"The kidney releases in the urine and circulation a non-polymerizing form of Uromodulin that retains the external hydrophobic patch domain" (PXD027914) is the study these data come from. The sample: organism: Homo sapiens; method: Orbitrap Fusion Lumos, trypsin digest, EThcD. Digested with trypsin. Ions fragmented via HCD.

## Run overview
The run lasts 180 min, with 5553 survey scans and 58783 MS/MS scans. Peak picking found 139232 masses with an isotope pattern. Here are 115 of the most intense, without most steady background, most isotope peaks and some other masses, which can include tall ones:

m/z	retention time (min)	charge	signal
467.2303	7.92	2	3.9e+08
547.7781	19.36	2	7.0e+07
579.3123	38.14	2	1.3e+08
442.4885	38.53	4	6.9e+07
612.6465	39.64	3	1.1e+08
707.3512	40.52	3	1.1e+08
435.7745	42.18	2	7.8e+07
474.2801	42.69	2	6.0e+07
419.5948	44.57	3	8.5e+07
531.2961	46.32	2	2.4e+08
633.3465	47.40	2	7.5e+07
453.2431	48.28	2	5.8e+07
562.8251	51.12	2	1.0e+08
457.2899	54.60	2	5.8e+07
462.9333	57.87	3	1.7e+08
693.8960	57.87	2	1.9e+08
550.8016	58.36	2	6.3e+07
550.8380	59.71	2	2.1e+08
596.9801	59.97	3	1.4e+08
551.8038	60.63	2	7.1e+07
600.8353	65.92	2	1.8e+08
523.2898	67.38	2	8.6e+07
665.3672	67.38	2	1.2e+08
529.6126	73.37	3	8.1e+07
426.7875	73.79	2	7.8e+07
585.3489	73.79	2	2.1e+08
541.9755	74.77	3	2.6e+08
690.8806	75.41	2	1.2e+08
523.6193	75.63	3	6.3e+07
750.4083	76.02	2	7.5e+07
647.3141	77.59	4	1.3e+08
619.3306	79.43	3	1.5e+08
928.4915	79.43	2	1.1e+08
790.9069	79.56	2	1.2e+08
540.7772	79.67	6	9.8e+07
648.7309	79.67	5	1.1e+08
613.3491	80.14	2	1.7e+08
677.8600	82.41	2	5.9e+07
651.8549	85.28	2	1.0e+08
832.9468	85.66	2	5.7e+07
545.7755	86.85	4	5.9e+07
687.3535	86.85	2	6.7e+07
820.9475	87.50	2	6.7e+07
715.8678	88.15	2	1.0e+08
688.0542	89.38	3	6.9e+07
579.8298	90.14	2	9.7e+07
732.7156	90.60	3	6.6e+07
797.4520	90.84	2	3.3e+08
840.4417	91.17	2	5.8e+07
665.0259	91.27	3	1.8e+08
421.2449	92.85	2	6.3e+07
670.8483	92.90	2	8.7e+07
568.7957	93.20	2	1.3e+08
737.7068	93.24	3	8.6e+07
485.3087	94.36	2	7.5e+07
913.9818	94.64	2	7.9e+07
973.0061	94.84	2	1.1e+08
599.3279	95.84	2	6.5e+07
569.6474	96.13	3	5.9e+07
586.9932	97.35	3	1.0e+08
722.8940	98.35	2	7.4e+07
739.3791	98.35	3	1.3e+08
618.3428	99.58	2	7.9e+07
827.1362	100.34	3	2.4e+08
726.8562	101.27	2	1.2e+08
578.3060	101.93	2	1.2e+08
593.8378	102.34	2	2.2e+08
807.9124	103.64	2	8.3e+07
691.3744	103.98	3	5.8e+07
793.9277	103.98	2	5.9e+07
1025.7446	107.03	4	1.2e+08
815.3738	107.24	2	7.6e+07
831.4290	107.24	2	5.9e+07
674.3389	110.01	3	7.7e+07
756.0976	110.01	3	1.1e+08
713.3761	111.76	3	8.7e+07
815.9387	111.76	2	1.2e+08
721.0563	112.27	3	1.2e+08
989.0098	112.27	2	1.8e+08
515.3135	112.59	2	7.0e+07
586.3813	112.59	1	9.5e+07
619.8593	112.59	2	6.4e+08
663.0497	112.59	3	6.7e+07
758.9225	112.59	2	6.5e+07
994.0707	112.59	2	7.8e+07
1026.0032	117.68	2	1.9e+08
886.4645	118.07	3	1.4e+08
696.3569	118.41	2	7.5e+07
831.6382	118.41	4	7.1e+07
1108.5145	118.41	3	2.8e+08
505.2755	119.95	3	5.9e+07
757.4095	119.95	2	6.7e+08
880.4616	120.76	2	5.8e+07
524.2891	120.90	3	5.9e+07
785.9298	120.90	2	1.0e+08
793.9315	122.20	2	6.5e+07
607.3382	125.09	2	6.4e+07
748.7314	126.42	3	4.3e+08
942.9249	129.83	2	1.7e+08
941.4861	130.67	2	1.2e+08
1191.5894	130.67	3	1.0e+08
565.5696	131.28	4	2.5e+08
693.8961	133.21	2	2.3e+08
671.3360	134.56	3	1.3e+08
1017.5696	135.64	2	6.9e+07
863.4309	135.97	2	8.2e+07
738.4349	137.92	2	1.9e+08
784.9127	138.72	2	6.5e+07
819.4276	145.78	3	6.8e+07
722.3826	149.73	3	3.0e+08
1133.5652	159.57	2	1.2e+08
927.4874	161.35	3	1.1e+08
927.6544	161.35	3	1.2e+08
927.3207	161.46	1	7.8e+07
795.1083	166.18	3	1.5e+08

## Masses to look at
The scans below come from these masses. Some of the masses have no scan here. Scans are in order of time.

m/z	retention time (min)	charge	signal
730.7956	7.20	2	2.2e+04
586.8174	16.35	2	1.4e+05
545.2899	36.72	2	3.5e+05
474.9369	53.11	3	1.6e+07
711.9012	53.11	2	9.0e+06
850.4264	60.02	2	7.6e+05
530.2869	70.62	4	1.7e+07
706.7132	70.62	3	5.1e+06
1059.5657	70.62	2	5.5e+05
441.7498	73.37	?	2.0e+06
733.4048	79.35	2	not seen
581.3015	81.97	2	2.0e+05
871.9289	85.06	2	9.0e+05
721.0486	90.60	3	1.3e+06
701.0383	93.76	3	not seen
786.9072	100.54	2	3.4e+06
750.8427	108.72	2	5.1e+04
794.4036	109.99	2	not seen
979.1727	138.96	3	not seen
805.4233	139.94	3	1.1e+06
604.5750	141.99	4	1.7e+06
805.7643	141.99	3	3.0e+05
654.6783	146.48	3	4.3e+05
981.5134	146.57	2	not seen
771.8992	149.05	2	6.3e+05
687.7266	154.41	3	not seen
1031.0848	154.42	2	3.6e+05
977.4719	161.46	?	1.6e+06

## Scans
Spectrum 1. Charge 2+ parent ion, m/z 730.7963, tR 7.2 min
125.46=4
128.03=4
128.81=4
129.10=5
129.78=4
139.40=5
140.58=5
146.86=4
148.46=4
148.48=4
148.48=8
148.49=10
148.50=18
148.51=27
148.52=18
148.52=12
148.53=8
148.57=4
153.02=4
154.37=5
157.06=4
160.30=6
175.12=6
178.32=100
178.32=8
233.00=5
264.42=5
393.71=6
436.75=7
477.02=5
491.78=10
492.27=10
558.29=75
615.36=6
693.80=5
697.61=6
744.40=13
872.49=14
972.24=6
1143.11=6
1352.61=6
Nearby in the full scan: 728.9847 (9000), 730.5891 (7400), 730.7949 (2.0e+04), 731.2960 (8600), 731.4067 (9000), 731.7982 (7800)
Possible sequences: unknown

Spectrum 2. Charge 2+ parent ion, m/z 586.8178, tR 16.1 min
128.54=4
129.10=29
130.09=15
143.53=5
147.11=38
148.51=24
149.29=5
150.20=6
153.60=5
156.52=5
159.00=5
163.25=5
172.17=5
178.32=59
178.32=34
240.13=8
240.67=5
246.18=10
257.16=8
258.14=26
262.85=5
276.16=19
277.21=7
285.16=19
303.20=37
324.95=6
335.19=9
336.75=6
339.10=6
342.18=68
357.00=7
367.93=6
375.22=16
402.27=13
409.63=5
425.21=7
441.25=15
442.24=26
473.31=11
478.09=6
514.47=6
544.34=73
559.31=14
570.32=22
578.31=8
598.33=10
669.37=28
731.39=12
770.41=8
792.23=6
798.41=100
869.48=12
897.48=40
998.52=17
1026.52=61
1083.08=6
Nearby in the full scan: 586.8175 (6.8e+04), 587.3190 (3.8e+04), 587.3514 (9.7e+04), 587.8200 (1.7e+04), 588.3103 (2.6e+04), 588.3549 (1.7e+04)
Possible sequences: {"RAVDVGAEVEK": "almost certain, 99%"}
Interpreted peaks: y(1)-H2O at 129.10, y(1)-NH3 at 130.09, y(1) at 147.11, y(2)-H2O at 258.14, y(2) at 276.16, b(7)^2 at 335.19, y(3) at 375.22, b(4)-NH3 at 425.21, b(4) at 442.24, p-NH3^2 at 578.31, b(6) at 598.33, b(7) at 669.37, y(7) at 731.39, a(8) at 770.41, b(8) at 798.41, a(9) at 869.48, b(9) at 897.48, a(10) at 998.52, b(10) at 1026.52

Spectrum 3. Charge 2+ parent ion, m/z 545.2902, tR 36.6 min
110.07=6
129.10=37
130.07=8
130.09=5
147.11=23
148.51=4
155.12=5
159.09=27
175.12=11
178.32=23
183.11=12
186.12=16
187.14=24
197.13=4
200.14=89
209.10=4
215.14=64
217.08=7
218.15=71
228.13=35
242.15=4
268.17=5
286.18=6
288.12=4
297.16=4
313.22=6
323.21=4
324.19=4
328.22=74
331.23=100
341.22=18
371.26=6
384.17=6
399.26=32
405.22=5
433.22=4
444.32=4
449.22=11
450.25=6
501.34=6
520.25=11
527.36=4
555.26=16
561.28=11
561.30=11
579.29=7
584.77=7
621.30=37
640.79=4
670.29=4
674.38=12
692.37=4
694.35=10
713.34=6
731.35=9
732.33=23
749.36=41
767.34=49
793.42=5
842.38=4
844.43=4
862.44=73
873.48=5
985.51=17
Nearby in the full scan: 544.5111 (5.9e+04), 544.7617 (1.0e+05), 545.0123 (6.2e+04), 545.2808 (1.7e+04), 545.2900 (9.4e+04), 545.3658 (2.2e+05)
Possible sequences: {"NLLQTAC(+57.02)AAK": "almost certain, 99%"}
Interpreted peaks: y(1)-H2O at 129.10, y(1)-NH3 at 130.09, y(1) at 147.11, a(2) at 200.14, y(2) at 218.15, b(2) at 228.13, a(3) at 313.22, b(3)-H2O at 323.21, b(3)-NH3 at 324.19, b(3) at 341.22, y(4) at 449.22, y(5) at 520.25, y(6) at 621.30, y(7)-H2O at 731.35, y(7)-NH3 at 732.33, y(7) at 749.36, y(8)-H2O at 844.43, y(8) at 862.44

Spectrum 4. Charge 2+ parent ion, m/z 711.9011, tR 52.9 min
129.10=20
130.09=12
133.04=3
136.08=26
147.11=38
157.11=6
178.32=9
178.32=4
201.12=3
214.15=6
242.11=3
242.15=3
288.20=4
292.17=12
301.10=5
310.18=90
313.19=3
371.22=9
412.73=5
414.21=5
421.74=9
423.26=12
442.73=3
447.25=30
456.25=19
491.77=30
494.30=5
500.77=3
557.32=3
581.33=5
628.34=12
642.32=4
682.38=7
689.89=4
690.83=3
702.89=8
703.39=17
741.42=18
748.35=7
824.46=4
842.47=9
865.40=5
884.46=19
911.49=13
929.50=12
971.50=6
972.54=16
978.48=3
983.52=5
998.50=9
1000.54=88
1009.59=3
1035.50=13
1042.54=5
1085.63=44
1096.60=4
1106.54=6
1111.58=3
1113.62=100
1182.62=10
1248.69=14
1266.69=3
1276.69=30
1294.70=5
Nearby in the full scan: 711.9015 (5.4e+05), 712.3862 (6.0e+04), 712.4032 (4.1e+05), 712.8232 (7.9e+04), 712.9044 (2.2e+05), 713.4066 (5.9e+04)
Possible sequences: {"RQETLLTSAIYK": "almost certain, 99%"}
Interpreted peaks: y(1)-H2O at 129.10, y(1)-NH3 at 130.09, imm. Y at 136.08, y(1) at 147.11, y(2)-H2O at 292.17, y(2) at 310.18, b(6)^2 at 371.22, b(7)-H2O^2 at 412.73, b(3) at 414.21, b(7)^2 at 421.74, y(3) at 423.26, b(8)-H2O^2 at 456.25, b(9)-H2O^2 at 491.77, y(4) at 494.30, b(9)^2 at 500.77, b(10)^2 at 557.32, y(5) at 581.33, b(5) at 628.34, y(6) at 682.38, p-H2O^2 at 702.89, p-NH3^2 at 703.39, b(6) at 741.42, b(7)-H2O at 824.46, b(7) at 842.47, b(8)-H2O at 911.49, b(8) at 929.50, a(9) at 972.54, b(9)-NH3 at 983.52, b(9) at 1000.54, y(9) at 1009.59, a(10) at 1085.63, b(10)-NH3 at 1096.60, b(10) at 1113.62, y(11)-H2O at 1248.69, y(11) at 1266.69, b(11) at 1276.69

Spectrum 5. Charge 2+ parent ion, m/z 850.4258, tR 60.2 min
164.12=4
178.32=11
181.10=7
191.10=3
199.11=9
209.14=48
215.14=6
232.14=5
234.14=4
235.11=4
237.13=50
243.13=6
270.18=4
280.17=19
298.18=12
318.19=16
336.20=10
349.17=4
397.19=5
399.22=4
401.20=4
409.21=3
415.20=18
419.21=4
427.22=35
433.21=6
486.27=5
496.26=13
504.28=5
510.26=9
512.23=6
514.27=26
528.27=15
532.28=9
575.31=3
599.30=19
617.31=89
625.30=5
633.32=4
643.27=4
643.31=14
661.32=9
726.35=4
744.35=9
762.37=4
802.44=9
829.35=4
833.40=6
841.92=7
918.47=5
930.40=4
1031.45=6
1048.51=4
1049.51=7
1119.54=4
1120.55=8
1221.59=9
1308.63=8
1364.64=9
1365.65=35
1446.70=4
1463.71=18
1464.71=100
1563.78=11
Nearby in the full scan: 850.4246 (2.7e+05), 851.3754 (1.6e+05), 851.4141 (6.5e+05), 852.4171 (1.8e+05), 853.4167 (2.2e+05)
Possible sequences: {"HVVGSTAMDQVLTEGR": "highly likely, 90%"}
Interpreted peaks: a(2) at 209.14, y(2) at 232.14, b(2) at 237.13, b(3)-H2O at 318.19, b(3) at 336.20, LTEG internal at 401.20, y(5) at 575.31, b(14)-NH3^2 at 726.35, y(7) at 802.44, y(9) at 1048.51, y(10) at 1119.54, b(12)-NH3 at 1221.59, y(13) at 1364.64, y(14) at 1463.71
Looks chimeric with: IEENGQTTWMYDSK (2+), giving y(2) at 234.14, b(2) at 243.13, y(3) at 349.17, y(4) at 512.23, y(5) at 643.27, y(6) at 829.35, y(7) at 930.40, y(8) at 1031.45

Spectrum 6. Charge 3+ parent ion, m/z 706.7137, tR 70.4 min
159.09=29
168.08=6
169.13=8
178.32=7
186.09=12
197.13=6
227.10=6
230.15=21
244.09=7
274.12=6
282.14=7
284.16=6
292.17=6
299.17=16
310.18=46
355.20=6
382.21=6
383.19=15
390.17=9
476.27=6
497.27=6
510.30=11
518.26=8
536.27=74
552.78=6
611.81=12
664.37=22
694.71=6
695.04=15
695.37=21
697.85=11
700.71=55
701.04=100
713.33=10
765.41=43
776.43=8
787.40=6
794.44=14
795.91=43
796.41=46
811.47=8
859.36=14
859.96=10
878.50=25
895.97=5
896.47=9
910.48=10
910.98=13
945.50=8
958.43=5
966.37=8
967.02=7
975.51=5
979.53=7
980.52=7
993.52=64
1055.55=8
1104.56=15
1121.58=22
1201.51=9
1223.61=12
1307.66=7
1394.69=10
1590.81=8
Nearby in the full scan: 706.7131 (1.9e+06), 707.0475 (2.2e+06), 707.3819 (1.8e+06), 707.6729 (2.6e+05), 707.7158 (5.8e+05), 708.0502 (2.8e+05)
Possible sequences: {"QGLTKPVSWQDLTKPEYK": "almost certain, 99%"}
Interpreted peaks: imm. W at 159.09, b(2)-H2O at 168.08, PV-CO internal at 169.13, b(2) at 186.09, PV internal at 197.13, PE internal at 227.10, TK internal at 230.15, QD internal at 244.09, SW internal at 274.12, b(3)-NH3 at 282.14, PVS internal at 284.16, y(2)-H2O at 292.17, b(3) at 299.17, y(2) at 310.18, KPE internal at 355.20, b(4)-H2O at 382.21, b(4)-NH3 at 383.19, PEY internal at 390.17, y(8)^2 at 497.27, b(5)-H2O at 510.30, y(4)-H2O at 518.26, y(4) at 536.27, y(9)-NH3^2 at 552.78, b(11)-H2O^2 at 611.81, y(5) at 664.37, y(11)^2 at 697.85, p-H2O^3 at 700.71, p-NH3^3 at 701.04, PVSWQD internal at 713.33, y(6) at 765.41, y(13)-NH3^2 at 787.40, b(8)-NH3 at 794.44, y(13)^2 at 795.91, y(13)^2 13C at 796.41, b(8) at 811.47, y(14)^2 at 859.96, y(7) at 878.50, b(16)-H2O^2 at 895.97, b(16)-NH3^2 at 896.47, y(15)^2 at 910.48, y(15)^2 13C at 910.98, y(16)^2 at 967.02, y(8)-H2O at 975.51, b(9)-H2O at 979.53, b(9)-NH3 at 980.52, y(8) at 993.52, y(9)-NH3 at 1104.56, y(9) at 1121.58, b(11)-NH3 at 1223.61, y(10) at 1307.66, y(11) at 1394.69, y(13) at 1590.81

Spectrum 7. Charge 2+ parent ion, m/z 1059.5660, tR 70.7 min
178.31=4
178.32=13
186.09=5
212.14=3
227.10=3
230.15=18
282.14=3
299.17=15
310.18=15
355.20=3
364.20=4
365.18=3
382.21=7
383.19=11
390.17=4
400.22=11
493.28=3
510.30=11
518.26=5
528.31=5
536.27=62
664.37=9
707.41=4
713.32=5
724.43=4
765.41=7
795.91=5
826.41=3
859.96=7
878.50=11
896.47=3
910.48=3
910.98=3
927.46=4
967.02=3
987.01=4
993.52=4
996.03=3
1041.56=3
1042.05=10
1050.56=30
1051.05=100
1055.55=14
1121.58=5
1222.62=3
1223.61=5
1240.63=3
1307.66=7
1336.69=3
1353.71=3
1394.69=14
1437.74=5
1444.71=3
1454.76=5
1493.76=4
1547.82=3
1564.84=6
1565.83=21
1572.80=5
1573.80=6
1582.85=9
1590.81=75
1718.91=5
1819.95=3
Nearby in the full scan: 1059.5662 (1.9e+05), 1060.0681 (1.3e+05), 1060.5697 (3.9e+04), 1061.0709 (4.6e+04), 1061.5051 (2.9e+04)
The same neutral mass as scan 6, at another charge and at about the same time. Shared peaks include scan 6's y(9), y(10), y(11), y(13), y(13)^2, y(14)^2, y(15)^2 and y(16)^2.
Possible sequences: {"QGLTKPVSWQDLTKPEYK": "almost certain, 99%"}
Interpreted peaks: b(2) at 186.09, TK-H2O internal at 212.14, PE internal at 227.10, TK internal at 230.15, b(3)-NH3 at 282.14, b(3) at 299.17, y(2) at 310.18, KPE internal at 355.20, b(4)-H2O at 382.21, b(4)-NH3 at 383.19, PEY internal at 390.17, b(4) at 400.22, b(5)-H2O at 510.30, y(4)-H2O at 518.26, b(5) at 528.31, y(4) at 536.27, y(5) at 664.37, b(7)-NH3 at 707.41, PVSWQD internal at 713.32, b(7) at 724.43, y(6) at 765.41, y(13)^2 at 795.91, y(14)^2 at 859.96, y(7) at 878.50, b(16)-NH3^2 at 896.47, y(15)^2 at 910.48, y(15)^2 13C at 910.98, y(16)^2 at 967.02, y(8) at 993.52, p-H2O^2 at 1050.56, p-NH3^2 at 1051.05, y(9) at 1121.58, b(11)-H2O at 1222.62, b(11)-NH3 at 1223.61, b(11) at 1240.63, y(10) at 1307.66, b(12)-NH3 at 1336.69, b(12) at 1353.71, y(11) at 1394.69, b(13)-NH3 at 1437.74, b(13) at 1454.76, y(12) at 1493.76, b(14)-H2O at 1564.84, b(14)-NH3 at 1565.83, y(13)-H2O at 1572.80, y(13)-H2O 13C at 1573.80, b(14) at 1582.85, y(13) at 1590.81, y(14) at 1718.91, y(15) at 1819.95

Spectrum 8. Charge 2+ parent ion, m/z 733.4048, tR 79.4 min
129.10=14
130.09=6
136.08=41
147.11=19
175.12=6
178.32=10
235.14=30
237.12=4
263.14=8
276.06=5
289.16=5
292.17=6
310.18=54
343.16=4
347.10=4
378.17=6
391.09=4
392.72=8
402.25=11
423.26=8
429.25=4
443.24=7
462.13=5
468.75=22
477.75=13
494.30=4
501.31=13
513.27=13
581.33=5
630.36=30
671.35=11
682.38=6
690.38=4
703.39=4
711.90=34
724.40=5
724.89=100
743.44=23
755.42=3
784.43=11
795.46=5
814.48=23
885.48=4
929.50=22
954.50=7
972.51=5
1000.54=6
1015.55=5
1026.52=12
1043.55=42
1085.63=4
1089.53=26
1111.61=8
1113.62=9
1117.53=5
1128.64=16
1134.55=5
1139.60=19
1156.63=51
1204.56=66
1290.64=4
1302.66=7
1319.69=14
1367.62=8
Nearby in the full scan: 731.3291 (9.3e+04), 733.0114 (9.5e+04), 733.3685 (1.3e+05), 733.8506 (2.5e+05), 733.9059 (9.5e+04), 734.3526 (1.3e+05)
Possible sequences: no confident match

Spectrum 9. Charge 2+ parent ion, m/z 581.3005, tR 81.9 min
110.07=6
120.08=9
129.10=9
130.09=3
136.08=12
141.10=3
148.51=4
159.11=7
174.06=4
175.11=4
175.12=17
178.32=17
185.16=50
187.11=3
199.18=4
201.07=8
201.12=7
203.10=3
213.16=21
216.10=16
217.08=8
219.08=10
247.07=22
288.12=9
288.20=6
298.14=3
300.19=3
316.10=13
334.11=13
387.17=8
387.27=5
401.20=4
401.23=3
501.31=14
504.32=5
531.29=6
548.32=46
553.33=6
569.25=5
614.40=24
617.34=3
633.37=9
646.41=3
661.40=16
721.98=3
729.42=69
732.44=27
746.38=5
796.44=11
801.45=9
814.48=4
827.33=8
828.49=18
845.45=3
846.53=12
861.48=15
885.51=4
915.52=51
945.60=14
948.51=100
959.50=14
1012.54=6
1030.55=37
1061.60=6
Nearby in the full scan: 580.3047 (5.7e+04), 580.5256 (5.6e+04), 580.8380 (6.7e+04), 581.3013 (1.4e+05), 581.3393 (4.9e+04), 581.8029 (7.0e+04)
Possible sequences: {"MDSVDLNVLR": "almost certain, 99%"}
Interpreted peaks: y(1) at 175.12, a(2) at 219.08, b(2) at 247.07, y(2) at 288.20, b(3)-H2O at 316.10, b(3) at 334.11, y(3) at 387.27, y(4) at 501.31, y(5) at 614.40, y(6) at 729.42, y(7) at 828.49, y(8) at 915.52, y(9)-H2O at 1012.54, y(9) at 1030.55
Looks chimeric with: VLSEALPYIR (2+), giving b(2) at 213.16, b(3) at 300.19, y(4) at 548.32, y(5) at 661.40, y(6) at 732.44, y(7) at 861.48, y(8) at 948.51, y(9) at 1061.60

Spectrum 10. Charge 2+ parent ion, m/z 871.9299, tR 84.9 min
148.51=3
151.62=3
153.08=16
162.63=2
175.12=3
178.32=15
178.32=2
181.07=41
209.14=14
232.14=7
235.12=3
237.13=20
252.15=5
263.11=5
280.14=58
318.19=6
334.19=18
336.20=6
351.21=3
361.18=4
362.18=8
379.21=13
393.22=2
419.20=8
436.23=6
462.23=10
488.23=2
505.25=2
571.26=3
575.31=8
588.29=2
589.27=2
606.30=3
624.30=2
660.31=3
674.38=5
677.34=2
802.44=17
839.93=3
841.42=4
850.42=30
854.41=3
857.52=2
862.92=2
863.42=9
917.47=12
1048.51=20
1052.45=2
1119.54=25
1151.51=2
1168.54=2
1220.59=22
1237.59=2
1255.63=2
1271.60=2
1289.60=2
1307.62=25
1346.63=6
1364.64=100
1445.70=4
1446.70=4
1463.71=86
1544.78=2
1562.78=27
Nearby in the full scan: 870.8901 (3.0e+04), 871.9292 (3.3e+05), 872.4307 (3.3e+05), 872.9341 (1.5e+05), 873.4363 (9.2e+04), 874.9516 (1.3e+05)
Compared with scan 5, the neutral mass is about 43.01 Da heavier. Recurring here: scan 5's y(2), y(5), y(7), y(9), y(10), y(13) and y(14). Shifted by that mass: scan 5's b(2) to 280.14, b(3) to 379.21.
Possible sequences: {"(+43.01)-HVVGSTAMDQVLTEGR": "highly likely, 90%"}
Interpreted peaks: a(1) at 153.08, y(1) at 175.12, b(1) at 181.07, y(2) at 232.14, a(2) at 252.15, b(2) at 280.14, a(3) at 351.21, y(3) at 361.18, b(3) at 379.21, b(4) at 436.23, y(4) at 462.23, b(5)-H2O at 505.25, y(5) at 575.31, b(6)-H2O at 606.30, b(6) at 624.30, y(6) at 674.38, b(7)-H2O at 677.34, y(7) at 802.44, p-H2O^2 at 862.92, p-NH3^2 at 863.42, y(8) at 917.47, y(9) at 1048.51, b(10)-NH3 at 1052.45, y(10) at 1119.54, b(11)-NH3 at 1151.51, b(11) at 1168.54, y(11) at 1220.59, y(12)-H2O at 1289.60, y(12) at 1307.62, y(13)-H2O at 1346.63, y(13) at 1364.64, y(14)-H2O at 1445.70, y(14)-NH3 at 1446.70, y(14) at 1463.71, y(15)-H2O at 1544.78, y(15) at 1562.78

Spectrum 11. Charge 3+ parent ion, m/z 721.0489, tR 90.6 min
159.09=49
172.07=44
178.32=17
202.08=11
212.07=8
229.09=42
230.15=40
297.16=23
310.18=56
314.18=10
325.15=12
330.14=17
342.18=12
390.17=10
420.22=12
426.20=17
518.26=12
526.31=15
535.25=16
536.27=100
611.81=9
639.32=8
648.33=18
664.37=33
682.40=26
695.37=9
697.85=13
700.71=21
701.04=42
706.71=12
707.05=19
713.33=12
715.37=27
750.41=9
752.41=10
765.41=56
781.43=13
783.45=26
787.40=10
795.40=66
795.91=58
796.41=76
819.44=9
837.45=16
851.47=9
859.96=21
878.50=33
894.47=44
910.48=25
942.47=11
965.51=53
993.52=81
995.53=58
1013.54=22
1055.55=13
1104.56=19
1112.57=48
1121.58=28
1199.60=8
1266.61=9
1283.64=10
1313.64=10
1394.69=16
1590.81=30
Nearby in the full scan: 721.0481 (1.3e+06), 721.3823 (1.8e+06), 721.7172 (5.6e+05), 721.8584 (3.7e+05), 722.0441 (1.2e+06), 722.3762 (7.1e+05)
Against scan 6, this peptide measures about 43.01 Da heavier. Shared peaks include scan 6's y(8), y(9), y(11), y(11)^2, y(13), y(13)^2, y(14)^2 and y(15)^2. Moved by the same mass: that scan's b(2) to 229.09, b(3) to 342.18.
Possible sequences: {"(+43.01)-QGLTKPVSWQDLTKPEYK": "more likely than not, 65%", "anything else": "less likely, 35%"}
Interpreted peaks: imm. W at 159.09, b(1) at 172.07, b(2)-NH3 at 212.07, b(2) at 229.09, TK internal at 230.15, y(2) at 310.18, a(3) at 314.18, b(3)-NH3 at 325.15, b(3) at 342.18, PEY internal at 390.17, b(4)-NH3 at 426.20, y(4)-H2O at 518.26, y(4) at 536.27, y(5) at 664.37, y(11)^2 at 697.85, PVSWQD internal at 713.33, p-NH3^3 at 715.37, b(7)-NH3 at 750.41, y(6) at 765.41, y(13)-NH3^2 at 787.40, y(13)^2 at 795.91, y(13)^2 13C at 796.41, b(8)-NH3 at 837.45, y(14)^2 at 859.96, y(7) at 878.50, y(15)^2 at 910.48, y(8) at 993.52, y(17)^2 at 995.53, y(9)-NH3 at 1104.56, y(9) at 1121.58, b(11)-NH3 at 1266.61, b(11) at 1283.64, y(11) at 1394.69, y(13) at 1590.81

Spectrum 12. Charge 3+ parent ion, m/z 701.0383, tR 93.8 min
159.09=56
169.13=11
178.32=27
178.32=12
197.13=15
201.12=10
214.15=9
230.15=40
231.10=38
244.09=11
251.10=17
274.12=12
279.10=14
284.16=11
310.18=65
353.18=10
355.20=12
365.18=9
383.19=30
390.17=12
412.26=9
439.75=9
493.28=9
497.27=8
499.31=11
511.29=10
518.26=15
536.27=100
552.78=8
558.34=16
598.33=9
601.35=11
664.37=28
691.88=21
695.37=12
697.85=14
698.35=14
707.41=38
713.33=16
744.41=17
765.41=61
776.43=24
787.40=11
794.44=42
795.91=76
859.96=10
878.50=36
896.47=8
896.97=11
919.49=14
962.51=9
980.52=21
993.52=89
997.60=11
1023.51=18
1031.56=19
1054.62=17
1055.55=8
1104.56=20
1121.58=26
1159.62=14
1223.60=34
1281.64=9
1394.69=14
Compared with scan 7, this peptide measures about 17.02 Da lighter. The peaks in common include scan 7's y(5), y(6), y(7), y(8), y(9), y(11), y(13)^2 and y(14)^2. Moved by the same mass: scan 7's b(4) to 383.19, b(5) to 511.29, b(7) to 707.41, b(11) to 1223.60.
Possible sequences: {"(-17.03)-QGLTKPVSWQDLTKPEYK": "almost certain, 99%"}
Interpreted peaks: imm. W at 159.09, PV-CO internal at 169.13, PV internal at 197.13, TK internal at 230.15, QD internal at 244.09, SW internal at 274.12, PVS internal at 284.16, y(2) at 310.18, a(4) at 355.20, b(4)-H2O at 365.18, b(4) at 383.19, PEY internal at 390.17, KPVS internal at 412.26, y(7)^2 at 439.75, b(5)-H2O at 493.28, y(8)^2 at 497.27, b(5) at 511.29, y(4)-H2O at 518.26, y(4) at 536.27, y(9)-NH3^2 at 552.78, y(5) at 664.37, p-NH3^3 at 695.37, y(11)^2 at 697.85, y(11)^2 13C at 698.35, b(7) at 707.41, PVSWQD internal at 713.33, y(6) at 765.41, b(8)-H2O at 776.43, y(13)-NH3^2 at 787.40, b(8) at 794.44, y(13)^2 at 795.91, y(14)^2 at 859.96, y(7) at 878.50, b(16)^2 at 896.47, b(16)^2 13C at 896.97, b(9)-H2O at 962.51, b(9) at 980.52, y(8) at 993.52, y(9)-NH3 at 1104.56, y(9) at 1121.58, b(11) at 1223.60, y(11) at 1394.69
Looks chimeric with: QLQSSLWGLGGVR (2+), giving y(6) at 558.34, y(7) at 744.41, y(10) at 1031.56, y(11) at 1159.62

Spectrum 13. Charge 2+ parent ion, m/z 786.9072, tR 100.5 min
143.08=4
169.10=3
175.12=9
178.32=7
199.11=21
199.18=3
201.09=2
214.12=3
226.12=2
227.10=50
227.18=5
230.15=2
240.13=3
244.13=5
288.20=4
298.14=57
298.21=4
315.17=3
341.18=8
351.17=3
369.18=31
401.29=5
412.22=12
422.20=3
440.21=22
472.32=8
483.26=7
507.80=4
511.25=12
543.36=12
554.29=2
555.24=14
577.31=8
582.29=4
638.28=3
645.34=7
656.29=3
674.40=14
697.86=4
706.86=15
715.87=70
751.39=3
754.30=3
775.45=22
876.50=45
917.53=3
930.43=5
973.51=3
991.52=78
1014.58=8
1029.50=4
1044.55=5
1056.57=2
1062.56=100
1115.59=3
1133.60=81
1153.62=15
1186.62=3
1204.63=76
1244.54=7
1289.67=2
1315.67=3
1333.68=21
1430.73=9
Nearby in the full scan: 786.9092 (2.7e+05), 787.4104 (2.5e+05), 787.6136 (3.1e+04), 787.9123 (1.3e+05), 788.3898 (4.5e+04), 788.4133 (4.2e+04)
Possible sequences: no peptide assigned

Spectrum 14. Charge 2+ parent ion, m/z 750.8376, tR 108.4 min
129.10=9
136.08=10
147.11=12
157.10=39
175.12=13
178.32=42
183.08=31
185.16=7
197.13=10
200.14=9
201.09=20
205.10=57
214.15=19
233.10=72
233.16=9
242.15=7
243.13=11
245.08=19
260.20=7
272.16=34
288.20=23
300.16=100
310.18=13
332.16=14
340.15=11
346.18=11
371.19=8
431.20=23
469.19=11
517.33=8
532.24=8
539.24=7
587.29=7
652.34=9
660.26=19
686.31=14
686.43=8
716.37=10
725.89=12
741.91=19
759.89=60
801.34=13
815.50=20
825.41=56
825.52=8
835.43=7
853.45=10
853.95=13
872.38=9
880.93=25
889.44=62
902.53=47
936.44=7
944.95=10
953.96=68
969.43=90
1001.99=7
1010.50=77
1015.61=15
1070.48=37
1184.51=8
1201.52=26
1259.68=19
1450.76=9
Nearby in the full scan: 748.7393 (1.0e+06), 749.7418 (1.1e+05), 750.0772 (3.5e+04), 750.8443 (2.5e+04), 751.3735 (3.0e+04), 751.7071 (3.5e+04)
Possible sequences: {"(+42.01)-SAVMTPADFNDYK": "almost certain, 99%"}
Interpreted peaks: y(1)-H2O at 129.10, imm. Y at 136.08, y(1) at 147.11, b(2)-H2O at 183.08, b(2) at 201.09, a(3) at 272.16, b(3) at 300.16, y(2) at 310.18, VMT internal at 332.16, b(4) at 431.20, b(5) at 532.24, y(4) at 539.24, PADFND internal at 660.26, y(5) at 686.31, y(6) at 801.34, y(7) at 872.38, y(8) at 969.43, y(9) at 1070.48, y(10) at 1201.52

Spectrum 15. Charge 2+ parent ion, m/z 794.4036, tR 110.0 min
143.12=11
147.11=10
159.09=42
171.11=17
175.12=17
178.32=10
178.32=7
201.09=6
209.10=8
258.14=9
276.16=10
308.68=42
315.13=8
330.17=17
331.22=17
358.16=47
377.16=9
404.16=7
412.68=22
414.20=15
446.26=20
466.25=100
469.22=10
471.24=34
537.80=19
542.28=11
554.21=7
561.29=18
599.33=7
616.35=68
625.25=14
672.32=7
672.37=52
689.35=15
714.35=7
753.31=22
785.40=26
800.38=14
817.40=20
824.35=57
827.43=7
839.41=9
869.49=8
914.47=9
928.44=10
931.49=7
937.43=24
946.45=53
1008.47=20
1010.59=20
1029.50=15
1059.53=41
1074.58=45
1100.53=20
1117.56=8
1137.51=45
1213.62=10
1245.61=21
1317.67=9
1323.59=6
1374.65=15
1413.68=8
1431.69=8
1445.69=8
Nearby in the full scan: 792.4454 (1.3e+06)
Possible sequences: {"(+42.01)-SDILADSLDGVERR": "almost certain, 99%"}
Interpreted peaks: y(1) at 175.12, a(3) at 330.17, y(2) at 331.22, b(3) at 358.16, y(8)^2 at 466.25, b(4) at 471.24, b(5) at 542.28, y(5)-NH3 at 599.33, y(5) at 616.35, y(12)^2 at 672.37, y(6)-NH3 at 714.35, p-H2O^2 at 785.40, y(7)-NH3 at 827.43, b(8)-H2O at 839.41, y(8)-NH3 at 914.47, y(9)-NH3 at 1029.50, y(10)-NH3 at 1100.53, y(10) at 1117.56, y(11)-NH3 at 1213.62, b(13) at 1413.68

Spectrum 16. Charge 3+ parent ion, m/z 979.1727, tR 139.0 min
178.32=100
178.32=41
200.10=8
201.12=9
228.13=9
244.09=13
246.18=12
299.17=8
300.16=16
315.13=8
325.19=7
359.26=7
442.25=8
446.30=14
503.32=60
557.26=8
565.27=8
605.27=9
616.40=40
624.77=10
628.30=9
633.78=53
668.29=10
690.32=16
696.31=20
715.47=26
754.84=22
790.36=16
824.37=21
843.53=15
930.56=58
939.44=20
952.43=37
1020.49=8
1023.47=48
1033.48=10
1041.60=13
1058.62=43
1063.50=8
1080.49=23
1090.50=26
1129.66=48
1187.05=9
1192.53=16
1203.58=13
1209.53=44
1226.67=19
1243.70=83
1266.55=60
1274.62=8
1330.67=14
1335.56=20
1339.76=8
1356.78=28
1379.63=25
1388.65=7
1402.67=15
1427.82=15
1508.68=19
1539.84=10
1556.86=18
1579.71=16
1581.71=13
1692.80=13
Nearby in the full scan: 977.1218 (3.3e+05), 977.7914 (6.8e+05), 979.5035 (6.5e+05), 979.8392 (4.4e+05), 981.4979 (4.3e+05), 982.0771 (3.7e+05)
Possible sequences: {"DLAQHMQQAGEGIEALNAQSQVIGSIVK": "almost certain, 99%"}
Interpreted peaks: AQ internal at 200.10, a(2) at 201.12, LN internal at 228.13, GEG internal at 244.09, y(2) at 246.18, ALN internal at 299.17, b(3) at 300.16, AGEG internal at 315.13, y(3) at 359.26, y(4) at 446.30, y(5) at 503.32, b(5) at 565.27, b(11)^2 at 605.27, y(6) at 616.40, b(12)-H2O^2 at 624.77, b(12)^2 at 633.78, b(13)^2 at 690.32, b(6) at 696.31, y(7) at 715.47, b(14)^2 at 754.84, b(15)^2 at 790.36, b(7) at 824.37, y(8) at 843.53, y(9) at 930.56, b(18)^2 at 939.44, b(8) at 952.43, b(9) at 1023.47, y(10)-NH3 at 1041.60, y(10) at 1058.62, b(10) at 1080.49, y(11) at 1129.66, b(11) at 1209.53, y(12)-NH3 at 1226.67, y(12) at 1243.70, b(12) at 1266.55, y(13)-NH3 at 1339.76, y(13) at 1356.78, b(13) at 1379.63, y(14) at 1427.82, b(14) at 1508.68, y(15)-NH3 at 1539.84, y(15) at 1556.86, b(15) at 1579.71, b(16) at 1692.80

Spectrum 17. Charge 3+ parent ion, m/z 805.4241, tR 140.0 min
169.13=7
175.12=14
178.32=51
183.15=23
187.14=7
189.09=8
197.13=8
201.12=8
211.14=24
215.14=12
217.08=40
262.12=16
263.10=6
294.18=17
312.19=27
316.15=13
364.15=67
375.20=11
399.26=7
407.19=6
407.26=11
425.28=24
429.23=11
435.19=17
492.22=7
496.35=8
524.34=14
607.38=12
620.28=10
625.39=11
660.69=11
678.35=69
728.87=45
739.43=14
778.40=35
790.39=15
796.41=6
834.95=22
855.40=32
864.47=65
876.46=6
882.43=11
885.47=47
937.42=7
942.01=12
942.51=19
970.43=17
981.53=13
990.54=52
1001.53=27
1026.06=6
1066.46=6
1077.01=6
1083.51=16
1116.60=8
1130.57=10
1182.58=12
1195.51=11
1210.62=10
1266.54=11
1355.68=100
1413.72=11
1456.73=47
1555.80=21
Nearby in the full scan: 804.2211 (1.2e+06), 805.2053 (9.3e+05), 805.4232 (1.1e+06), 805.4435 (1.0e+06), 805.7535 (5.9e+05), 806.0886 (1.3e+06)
Possible sequences: {"TDFAPLTLVTPQEHPFAQFVR": "almost certain, 99%"}
Interpreted peaks: y(1) at 175.12, PL-CO internal at 183.15, LT-CO internal at 187.14, a(2) at 189.09, LT-H2O internal at 197.13, VT internal at 201.12, PL internal at 211.14, LT internal at 215.14, b(2) at 217.08, DF internal at 263.10, PLT-H2O internal at 294.18, PLT internal at 312.19, b(3) at 364.15, QFV internal at 375.20, a(4) at 407.19, PLTL internal at 425.28, b(4) at 435.19, PQEH internal at 492.22, PLTLV internal at 524.34, PLTLVT internal at 625.39, y(11)^2 at 678.35, y(12)^2 at 728.87, y(13)^2 at 778.40, y(14)^2 at 834.95, y(7) at 864.47, y(15)-H2O^2 at 876.46, y(15)^2 at 885.47, y(16)^2 at 942.01, y(16)^2 13C at 942.51, y(17)-H2O^2 at 981.53, y(17)^2 at 990.54, y(8) at 1001.53, y(18)^2 at 1026.06, y(9) at 1130.57, y(11) at 1355.68, b(13) at 1413.72, y(12) at 1456.73, y(13) at 1555.80

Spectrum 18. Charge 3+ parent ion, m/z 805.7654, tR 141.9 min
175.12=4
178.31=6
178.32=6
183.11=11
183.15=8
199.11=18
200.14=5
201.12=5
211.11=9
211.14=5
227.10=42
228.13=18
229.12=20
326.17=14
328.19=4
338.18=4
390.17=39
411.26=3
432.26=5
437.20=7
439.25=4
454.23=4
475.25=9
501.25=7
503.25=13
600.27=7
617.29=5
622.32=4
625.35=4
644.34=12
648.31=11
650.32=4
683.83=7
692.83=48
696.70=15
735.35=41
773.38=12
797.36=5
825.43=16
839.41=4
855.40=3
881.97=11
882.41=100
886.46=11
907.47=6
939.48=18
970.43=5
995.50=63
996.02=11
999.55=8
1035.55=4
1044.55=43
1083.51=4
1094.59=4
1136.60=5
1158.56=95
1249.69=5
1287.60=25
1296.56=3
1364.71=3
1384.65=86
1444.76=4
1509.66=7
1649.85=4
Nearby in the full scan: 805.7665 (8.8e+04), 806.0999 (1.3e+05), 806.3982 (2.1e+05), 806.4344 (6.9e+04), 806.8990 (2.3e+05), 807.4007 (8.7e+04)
Possible sequences: {"IDVPLDIGLDDLHLIEPDREK": "almost certain, 98%"}
Interpreted peaks: a(2) at 201.12, b(2)-H2O at 211.11, b(2) at 229.12, PLD internal at 326.17, b(3) at 328.19, y(3) at 432.26, PLDI internal at 439.25, y(10)^2 at 625.35, y(5) at 644.34, y(18)^3 at 696.70, y(6) at 773.38, y(14)^2 at 825.43, y(15)^2 at 881.97, y(7) at 886.46, y(16)^2 at 939.48, y(17)^2 at 996.02, y(8) at 999.55, y(18)-H2O^2 at 1035.55, y(18)^2 at 1044.55, y(9) at 1136.60, y(10) at 1249.69, y(11) at 1364.71, y(14) at 1649.85
Looks chimeric with: LNPEYIFSFYYR (2+), giving y(1) at 175.12, b(2) at 228.13, y(2) at 338.18, b(4) at 454.23, y(3) at 501.25, b(5) at 617.29, y(4) at 648.31, y(5) at 735.35, y(6) at 882.41, y(7) at 995.50, y(8) at 1158.56, y(9) at 1287.60, y(10) at 1384.65

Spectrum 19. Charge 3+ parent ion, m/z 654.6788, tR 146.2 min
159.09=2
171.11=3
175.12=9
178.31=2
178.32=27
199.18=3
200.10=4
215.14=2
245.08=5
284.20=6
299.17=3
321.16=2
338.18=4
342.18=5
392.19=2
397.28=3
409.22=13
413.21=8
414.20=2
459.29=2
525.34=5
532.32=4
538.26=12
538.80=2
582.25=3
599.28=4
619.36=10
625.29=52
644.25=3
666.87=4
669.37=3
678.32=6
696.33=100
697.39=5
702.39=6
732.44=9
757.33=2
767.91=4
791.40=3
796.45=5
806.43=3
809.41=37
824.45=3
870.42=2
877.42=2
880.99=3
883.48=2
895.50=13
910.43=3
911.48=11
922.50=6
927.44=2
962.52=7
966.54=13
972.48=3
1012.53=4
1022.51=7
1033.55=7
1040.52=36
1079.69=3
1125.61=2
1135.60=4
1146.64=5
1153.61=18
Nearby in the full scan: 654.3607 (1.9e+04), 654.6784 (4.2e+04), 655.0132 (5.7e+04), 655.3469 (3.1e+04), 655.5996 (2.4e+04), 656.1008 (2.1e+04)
Possible sequences: {"LGLLQGDVDELIASEAYR": "almost certain, 99%"}
Interpreted peaks: b(2) at 171.11, y(1) at 175.12, DE internal at 245.08, b(3) at 284.20, LQG internal at 299.17, y(2)-NH3 at 321.16, y(2) at 338.18, y(3)-NH3 at 392.19, b(4) at 397.28, y(3) at 409.22, LQGD internal at 414.20, b(5) at 525.34, y(4) at 538.26, y(5) at 625.29, y(6)-H2O at 678.32, y(6) at 696.33, b(7) at 697.39, y(7)-H2O at 791.40, b(8) at 796.45, y(7) at 809.41, a(9) at 883.48, b(9) at 911.48, y(8) at 922.50, a(10) at 1012.53, b(10)-H2O at 1022.51, b(10) at 1040.52, a(11) at 1125.61, b(11)-H2O at 1135.60, b(11) at 1153.61

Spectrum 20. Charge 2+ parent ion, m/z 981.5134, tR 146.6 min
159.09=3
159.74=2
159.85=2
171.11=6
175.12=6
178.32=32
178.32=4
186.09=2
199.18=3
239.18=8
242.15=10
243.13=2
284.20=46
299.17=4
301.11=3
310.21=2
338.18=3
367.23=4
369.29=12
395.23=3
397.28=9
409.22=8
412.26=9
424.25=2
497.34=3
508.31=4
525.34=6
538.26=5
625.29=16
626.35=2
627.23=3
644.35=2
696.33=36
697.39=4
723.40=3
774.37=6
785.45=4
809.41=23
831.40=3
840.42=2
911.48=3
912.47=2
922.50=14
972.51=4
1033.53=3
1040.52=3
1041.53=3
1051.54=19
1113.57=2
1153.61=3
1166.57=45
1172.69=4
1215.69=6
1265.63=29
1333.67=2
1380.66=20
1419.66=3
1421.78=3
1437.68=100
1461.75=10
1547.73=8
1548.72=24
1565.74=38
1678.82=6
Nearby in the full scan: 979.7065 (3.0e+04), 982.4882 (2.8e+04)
Same neutral mass as scan 19, in a different charge state and at about the same time. Recurring here: that scan's y(1), y(2), y(3), y(4), y(5), y(6), y(7) and y(8).
Possible sequences: {"LGLLQGDVDELIASEAYR": "almost certain, 99%"}
Interpreted peaks: b(2) at 171.11, y(1) at 175.12, QG internal at 186.09, LQ internal at 242.15, EL internal at 243.13, b(3) at 284.20, LQG internal at 299.17, QGD internal at 301.11, y(2) at 338.18, a(4) at 369.29, b(4) at 397.28, y(3) at 409.22, GLLQ internal at 412.26, a(5) at 497.34, b(5)-NH3 at 508.31, b(5) at 525.34, y(4) at 538.26, y(5) at 625.29, y(6) at 696.33, b(7) at 697.39, y(14)-H2O^2 at 774.37, y(7) at 809.41, y(15)-NH3^2 at 831.40, b(9) at 911.48, y(8) at 922.50, p-H2O^2 at 972.51, y(9)-H2O at 1033.53, b(10) at 1040.52, b(10) 13C at 1041.53, y(9) at 1051.54, b(11) at 1153.61, y(10) at 1166.57, y(11) at 1265.63, y(12) at 1380.66, y(13)-H2O at 1419.66, y(13) at 1437.68, y(14)-H2O at 1547.73, y(14)-NH3 at 1548.72, y(14) at 1565.74, y(15) at 1678.82

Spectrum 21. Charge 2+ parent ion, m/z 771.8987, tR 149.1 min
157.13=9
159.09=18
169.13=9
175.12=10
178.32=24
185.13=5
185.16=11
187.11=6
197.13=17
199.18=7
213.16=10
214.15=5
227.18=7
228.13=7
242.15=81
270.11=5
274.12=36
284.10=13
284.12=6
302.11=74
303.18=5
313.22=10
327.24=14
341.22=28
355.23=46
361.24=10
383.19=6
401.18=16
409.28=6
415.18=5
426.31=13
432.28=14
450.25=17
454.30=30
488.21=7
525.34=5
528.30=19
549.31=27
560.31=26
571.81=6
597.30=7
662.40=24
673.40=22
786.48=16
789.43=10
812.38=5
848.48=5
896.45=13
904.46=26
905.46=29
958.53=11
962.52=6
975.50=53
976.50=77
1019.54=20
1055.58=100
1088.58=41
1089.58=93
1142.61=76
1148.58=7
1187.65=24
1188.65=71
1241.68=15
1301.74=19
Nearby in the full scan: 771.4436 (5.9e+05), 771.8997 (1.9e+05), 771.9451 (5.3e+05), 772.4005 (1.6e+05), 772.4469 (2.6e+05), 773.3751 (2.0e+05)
Possible sequences: {"DWVSPGDIVGSALAR": "highly likely, 95%"}
Interpreted peaks: imm. W at 159.09, y(1) at 175.12, PGD internal at 270.11, a(2) at 274.12, b(2)-H2O at 284.10, b(2) at 302.11, PGDI internal at 383.19, b(3) at 401.18, b(4) at 488.21, y(11)^2 at 528.30, y(12)^2 at 571.81, y(7) at 673.40, y(8) at 786.48, y(10) at 958.53, y(11) at 1055.58, y(12) at 1142.61, y(13) at 1241.68
Looks chimeric with: GAIIVLADDIEATLK (2+), giving b(3) at 242.15, b(4) at 355.23, y(3) at 361.24, y(4) at 432.28, b(5) at 454.30, y(7) at 789.43, y(8) at 904.46, y(9) at 975.50, y(10) at 1088.58, y(11) at 1187.65

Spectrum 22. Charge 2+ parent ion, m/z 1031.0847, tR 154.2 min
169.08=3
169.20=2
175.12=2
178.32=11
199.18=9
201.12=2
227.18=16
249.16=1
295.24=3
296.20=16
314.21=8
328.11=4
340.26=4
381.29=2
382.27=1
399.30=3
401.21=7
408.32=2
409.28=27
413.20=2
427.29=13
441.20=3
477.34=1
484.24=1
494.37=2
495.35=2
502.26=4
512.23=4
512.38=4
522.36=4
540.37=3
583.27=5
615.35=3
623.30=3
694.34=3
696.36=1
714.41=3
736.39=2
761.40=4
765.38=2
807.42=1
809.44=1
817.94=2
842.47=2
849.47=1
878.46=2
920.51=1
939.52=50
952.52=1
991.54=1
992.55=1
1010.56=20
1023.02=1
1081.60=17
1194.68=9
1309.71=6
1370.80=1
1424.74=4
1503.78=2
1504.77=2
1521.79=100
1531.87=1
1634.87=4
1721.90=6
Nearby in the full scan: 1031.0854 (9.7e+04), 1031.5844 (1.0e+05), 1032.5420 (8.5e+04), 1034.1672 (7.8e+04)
Possible sequences: {"LLLSLPDDLAAPGAVLTPER": "almost certain, 99%"}
Interpreted peaks: y(1) at 175.12, a(2) at 199.18, LS internal at 201.12, b(2) at 227.18, LLS-H2O internal at 296.20, LLS internal at 314.21, PDD internal at 328.11, b(3) at 340.26, a(4) at 399.30, y(3) at 401.21, b(4)-H2O at 409.28, SLPD internal at 413.20, b(4) at 427.29, LPDD internal at 441.20, y(4) at 502.26, PDDLA internal at 512.23, a(5) at 512.38, b(5)-H2O at 522.36, b(5) at 540.37, PDDLAA internal at 583.27, y(5) at 615.35, y(6) at 714.41, y(15)^2 at 761.40, y(16)^2 at 817.94, y(8) at 842.47, b(8)-H2O at 849.47, y(9) at 939.52, y(10)-H2O at 992.55, y(10) at 1010.56, y(11) at 1081.60, y(12) at 1194.68, y(13) at 1309.71, y(14) at 1424.74, y(15)-H2O at 1503.78, y(15)-NH3 at 1504.77, y(15) at 1521.79, y(16) at 1634.87, y(17) at 1721.90

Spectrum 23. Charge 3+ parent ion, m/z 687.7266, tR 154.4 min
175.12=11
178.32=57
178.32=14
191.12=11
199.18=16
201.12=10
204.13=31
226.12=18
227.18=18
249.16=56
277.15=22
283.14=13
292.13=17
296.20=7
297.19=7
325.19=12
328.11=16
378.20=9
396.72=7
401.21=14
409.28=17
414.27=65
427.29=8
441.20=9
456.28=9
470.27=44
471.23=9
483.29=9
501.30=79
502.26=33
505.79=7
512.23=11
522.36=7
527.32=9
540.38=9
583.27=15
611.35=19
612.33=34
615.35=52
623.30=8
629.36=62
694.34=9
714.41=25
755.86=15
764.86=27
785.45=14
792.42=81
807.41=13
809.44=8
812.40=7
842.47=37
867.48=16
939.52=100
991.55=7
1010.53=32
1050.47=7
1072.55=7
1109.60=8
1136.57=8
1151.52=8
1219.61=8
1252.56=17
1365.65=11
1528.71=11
The same neutral mass as scan 22, in a different charge state and at about the same time. Shared peaks include that scan's b(5), y(1), y(3), y(4), y(5), y(6), y(8) and y(9).
Possible sequences: {"LLLSLPDDLAAPGAVLTPER": "almost certain, 99%"}
Interpreted peaks: y(1) at 175.12, a(2) at 199.18, APG internal at 226.12, b(2) at 227.18, PGAV internal at 325.19, PDD internal at 328.11, y(3) at 401.21, b(4)-H2O at 409.28, b(4) at 427.29, LPDD internal at 441.20, y(9)^2 at 470.27, y(4) at 502.26, y(10)^2 at 505.79, PDDLA internal at 512.23, b(5)-H2O at 522.36, b(5) at 540.38, PDDLAA internal at 583.27, y(18)^3 at 612.33, y(5) at 615.35, y(6) at 714.41, y(7) at 785.45, y(8) at 842.47, b(8) at 867.48, y(9) at 939.52
Looks chimeric with: LYTTNFSESELKDLVAFYQSPLGK (4+), giving y(2) at 204.13, b(2) at 277.15, b(3) at 378.20, y(4) at 414.27, y(5) at 501.30, y(6) at 629.36, y(7) at 792.42, y(9) at 1010.53, y(10) at 1109.60, b(13) at 1528.71

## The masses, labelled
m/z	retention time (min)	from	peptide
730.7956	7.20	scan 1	not assigned
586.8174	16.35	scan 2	RAVDVGAEVEK
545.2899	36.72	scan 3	NLLQTAC(+57.02)AAK
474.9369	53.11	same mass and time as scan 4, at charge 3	RQETLLTSAIYK
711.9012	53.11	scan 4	RQETLLTSAIYK
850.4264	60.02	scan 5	HVVGSTAMDQVLTEGR
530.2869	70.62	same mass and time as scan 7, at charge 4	QGLTKPVSWQDLTKPEYK
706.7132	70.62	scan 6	QGLTKPVSWQDLTKPEYK
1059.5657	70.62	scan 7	QGLTKPVSWQDLTKPEYK
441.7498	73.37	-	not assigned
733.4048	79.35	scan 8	not assigned
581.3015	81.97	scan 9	MDSVDLNVLR
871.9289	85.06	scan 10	(+43.01)-HVVGSTAMDQVLTEGR
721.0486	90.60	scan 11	(+43.01)-QGLTKPVSWQDLTKPEYK (uncertain)
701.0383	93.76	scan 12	(-17.03)-QGLTKPVSWQDLTKPEYK
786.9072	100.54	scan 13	not assigned
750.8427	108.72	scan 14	(+42.01)-SAVMTPADFNDYK
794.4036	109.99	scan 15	(+42.01)-SDILADSLDGVERR
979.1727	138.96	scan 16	DLAQHMQQAGEGIEALNAQSQVIGSIVK
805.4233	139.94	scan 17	TDFAPLTLVTPQEHPFAQFVR
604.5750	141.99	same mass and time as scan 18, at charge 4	IDVPLDIGLDDLHLIEPDREK
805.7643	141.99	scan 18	IDVPLDIGLDDLHLIEPDREK
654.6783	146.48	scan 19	LGLLQGDVDELIASEAYR
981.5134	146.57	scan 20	LGLLQGDVDELIASEAYR
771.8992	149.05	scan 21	DWVSPGDIVGSALAR
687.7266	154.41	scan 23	LLLSLPDDLAAPGAVLTPER
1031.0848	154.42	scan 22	LLLSLPDDLAAPGAVLTPER
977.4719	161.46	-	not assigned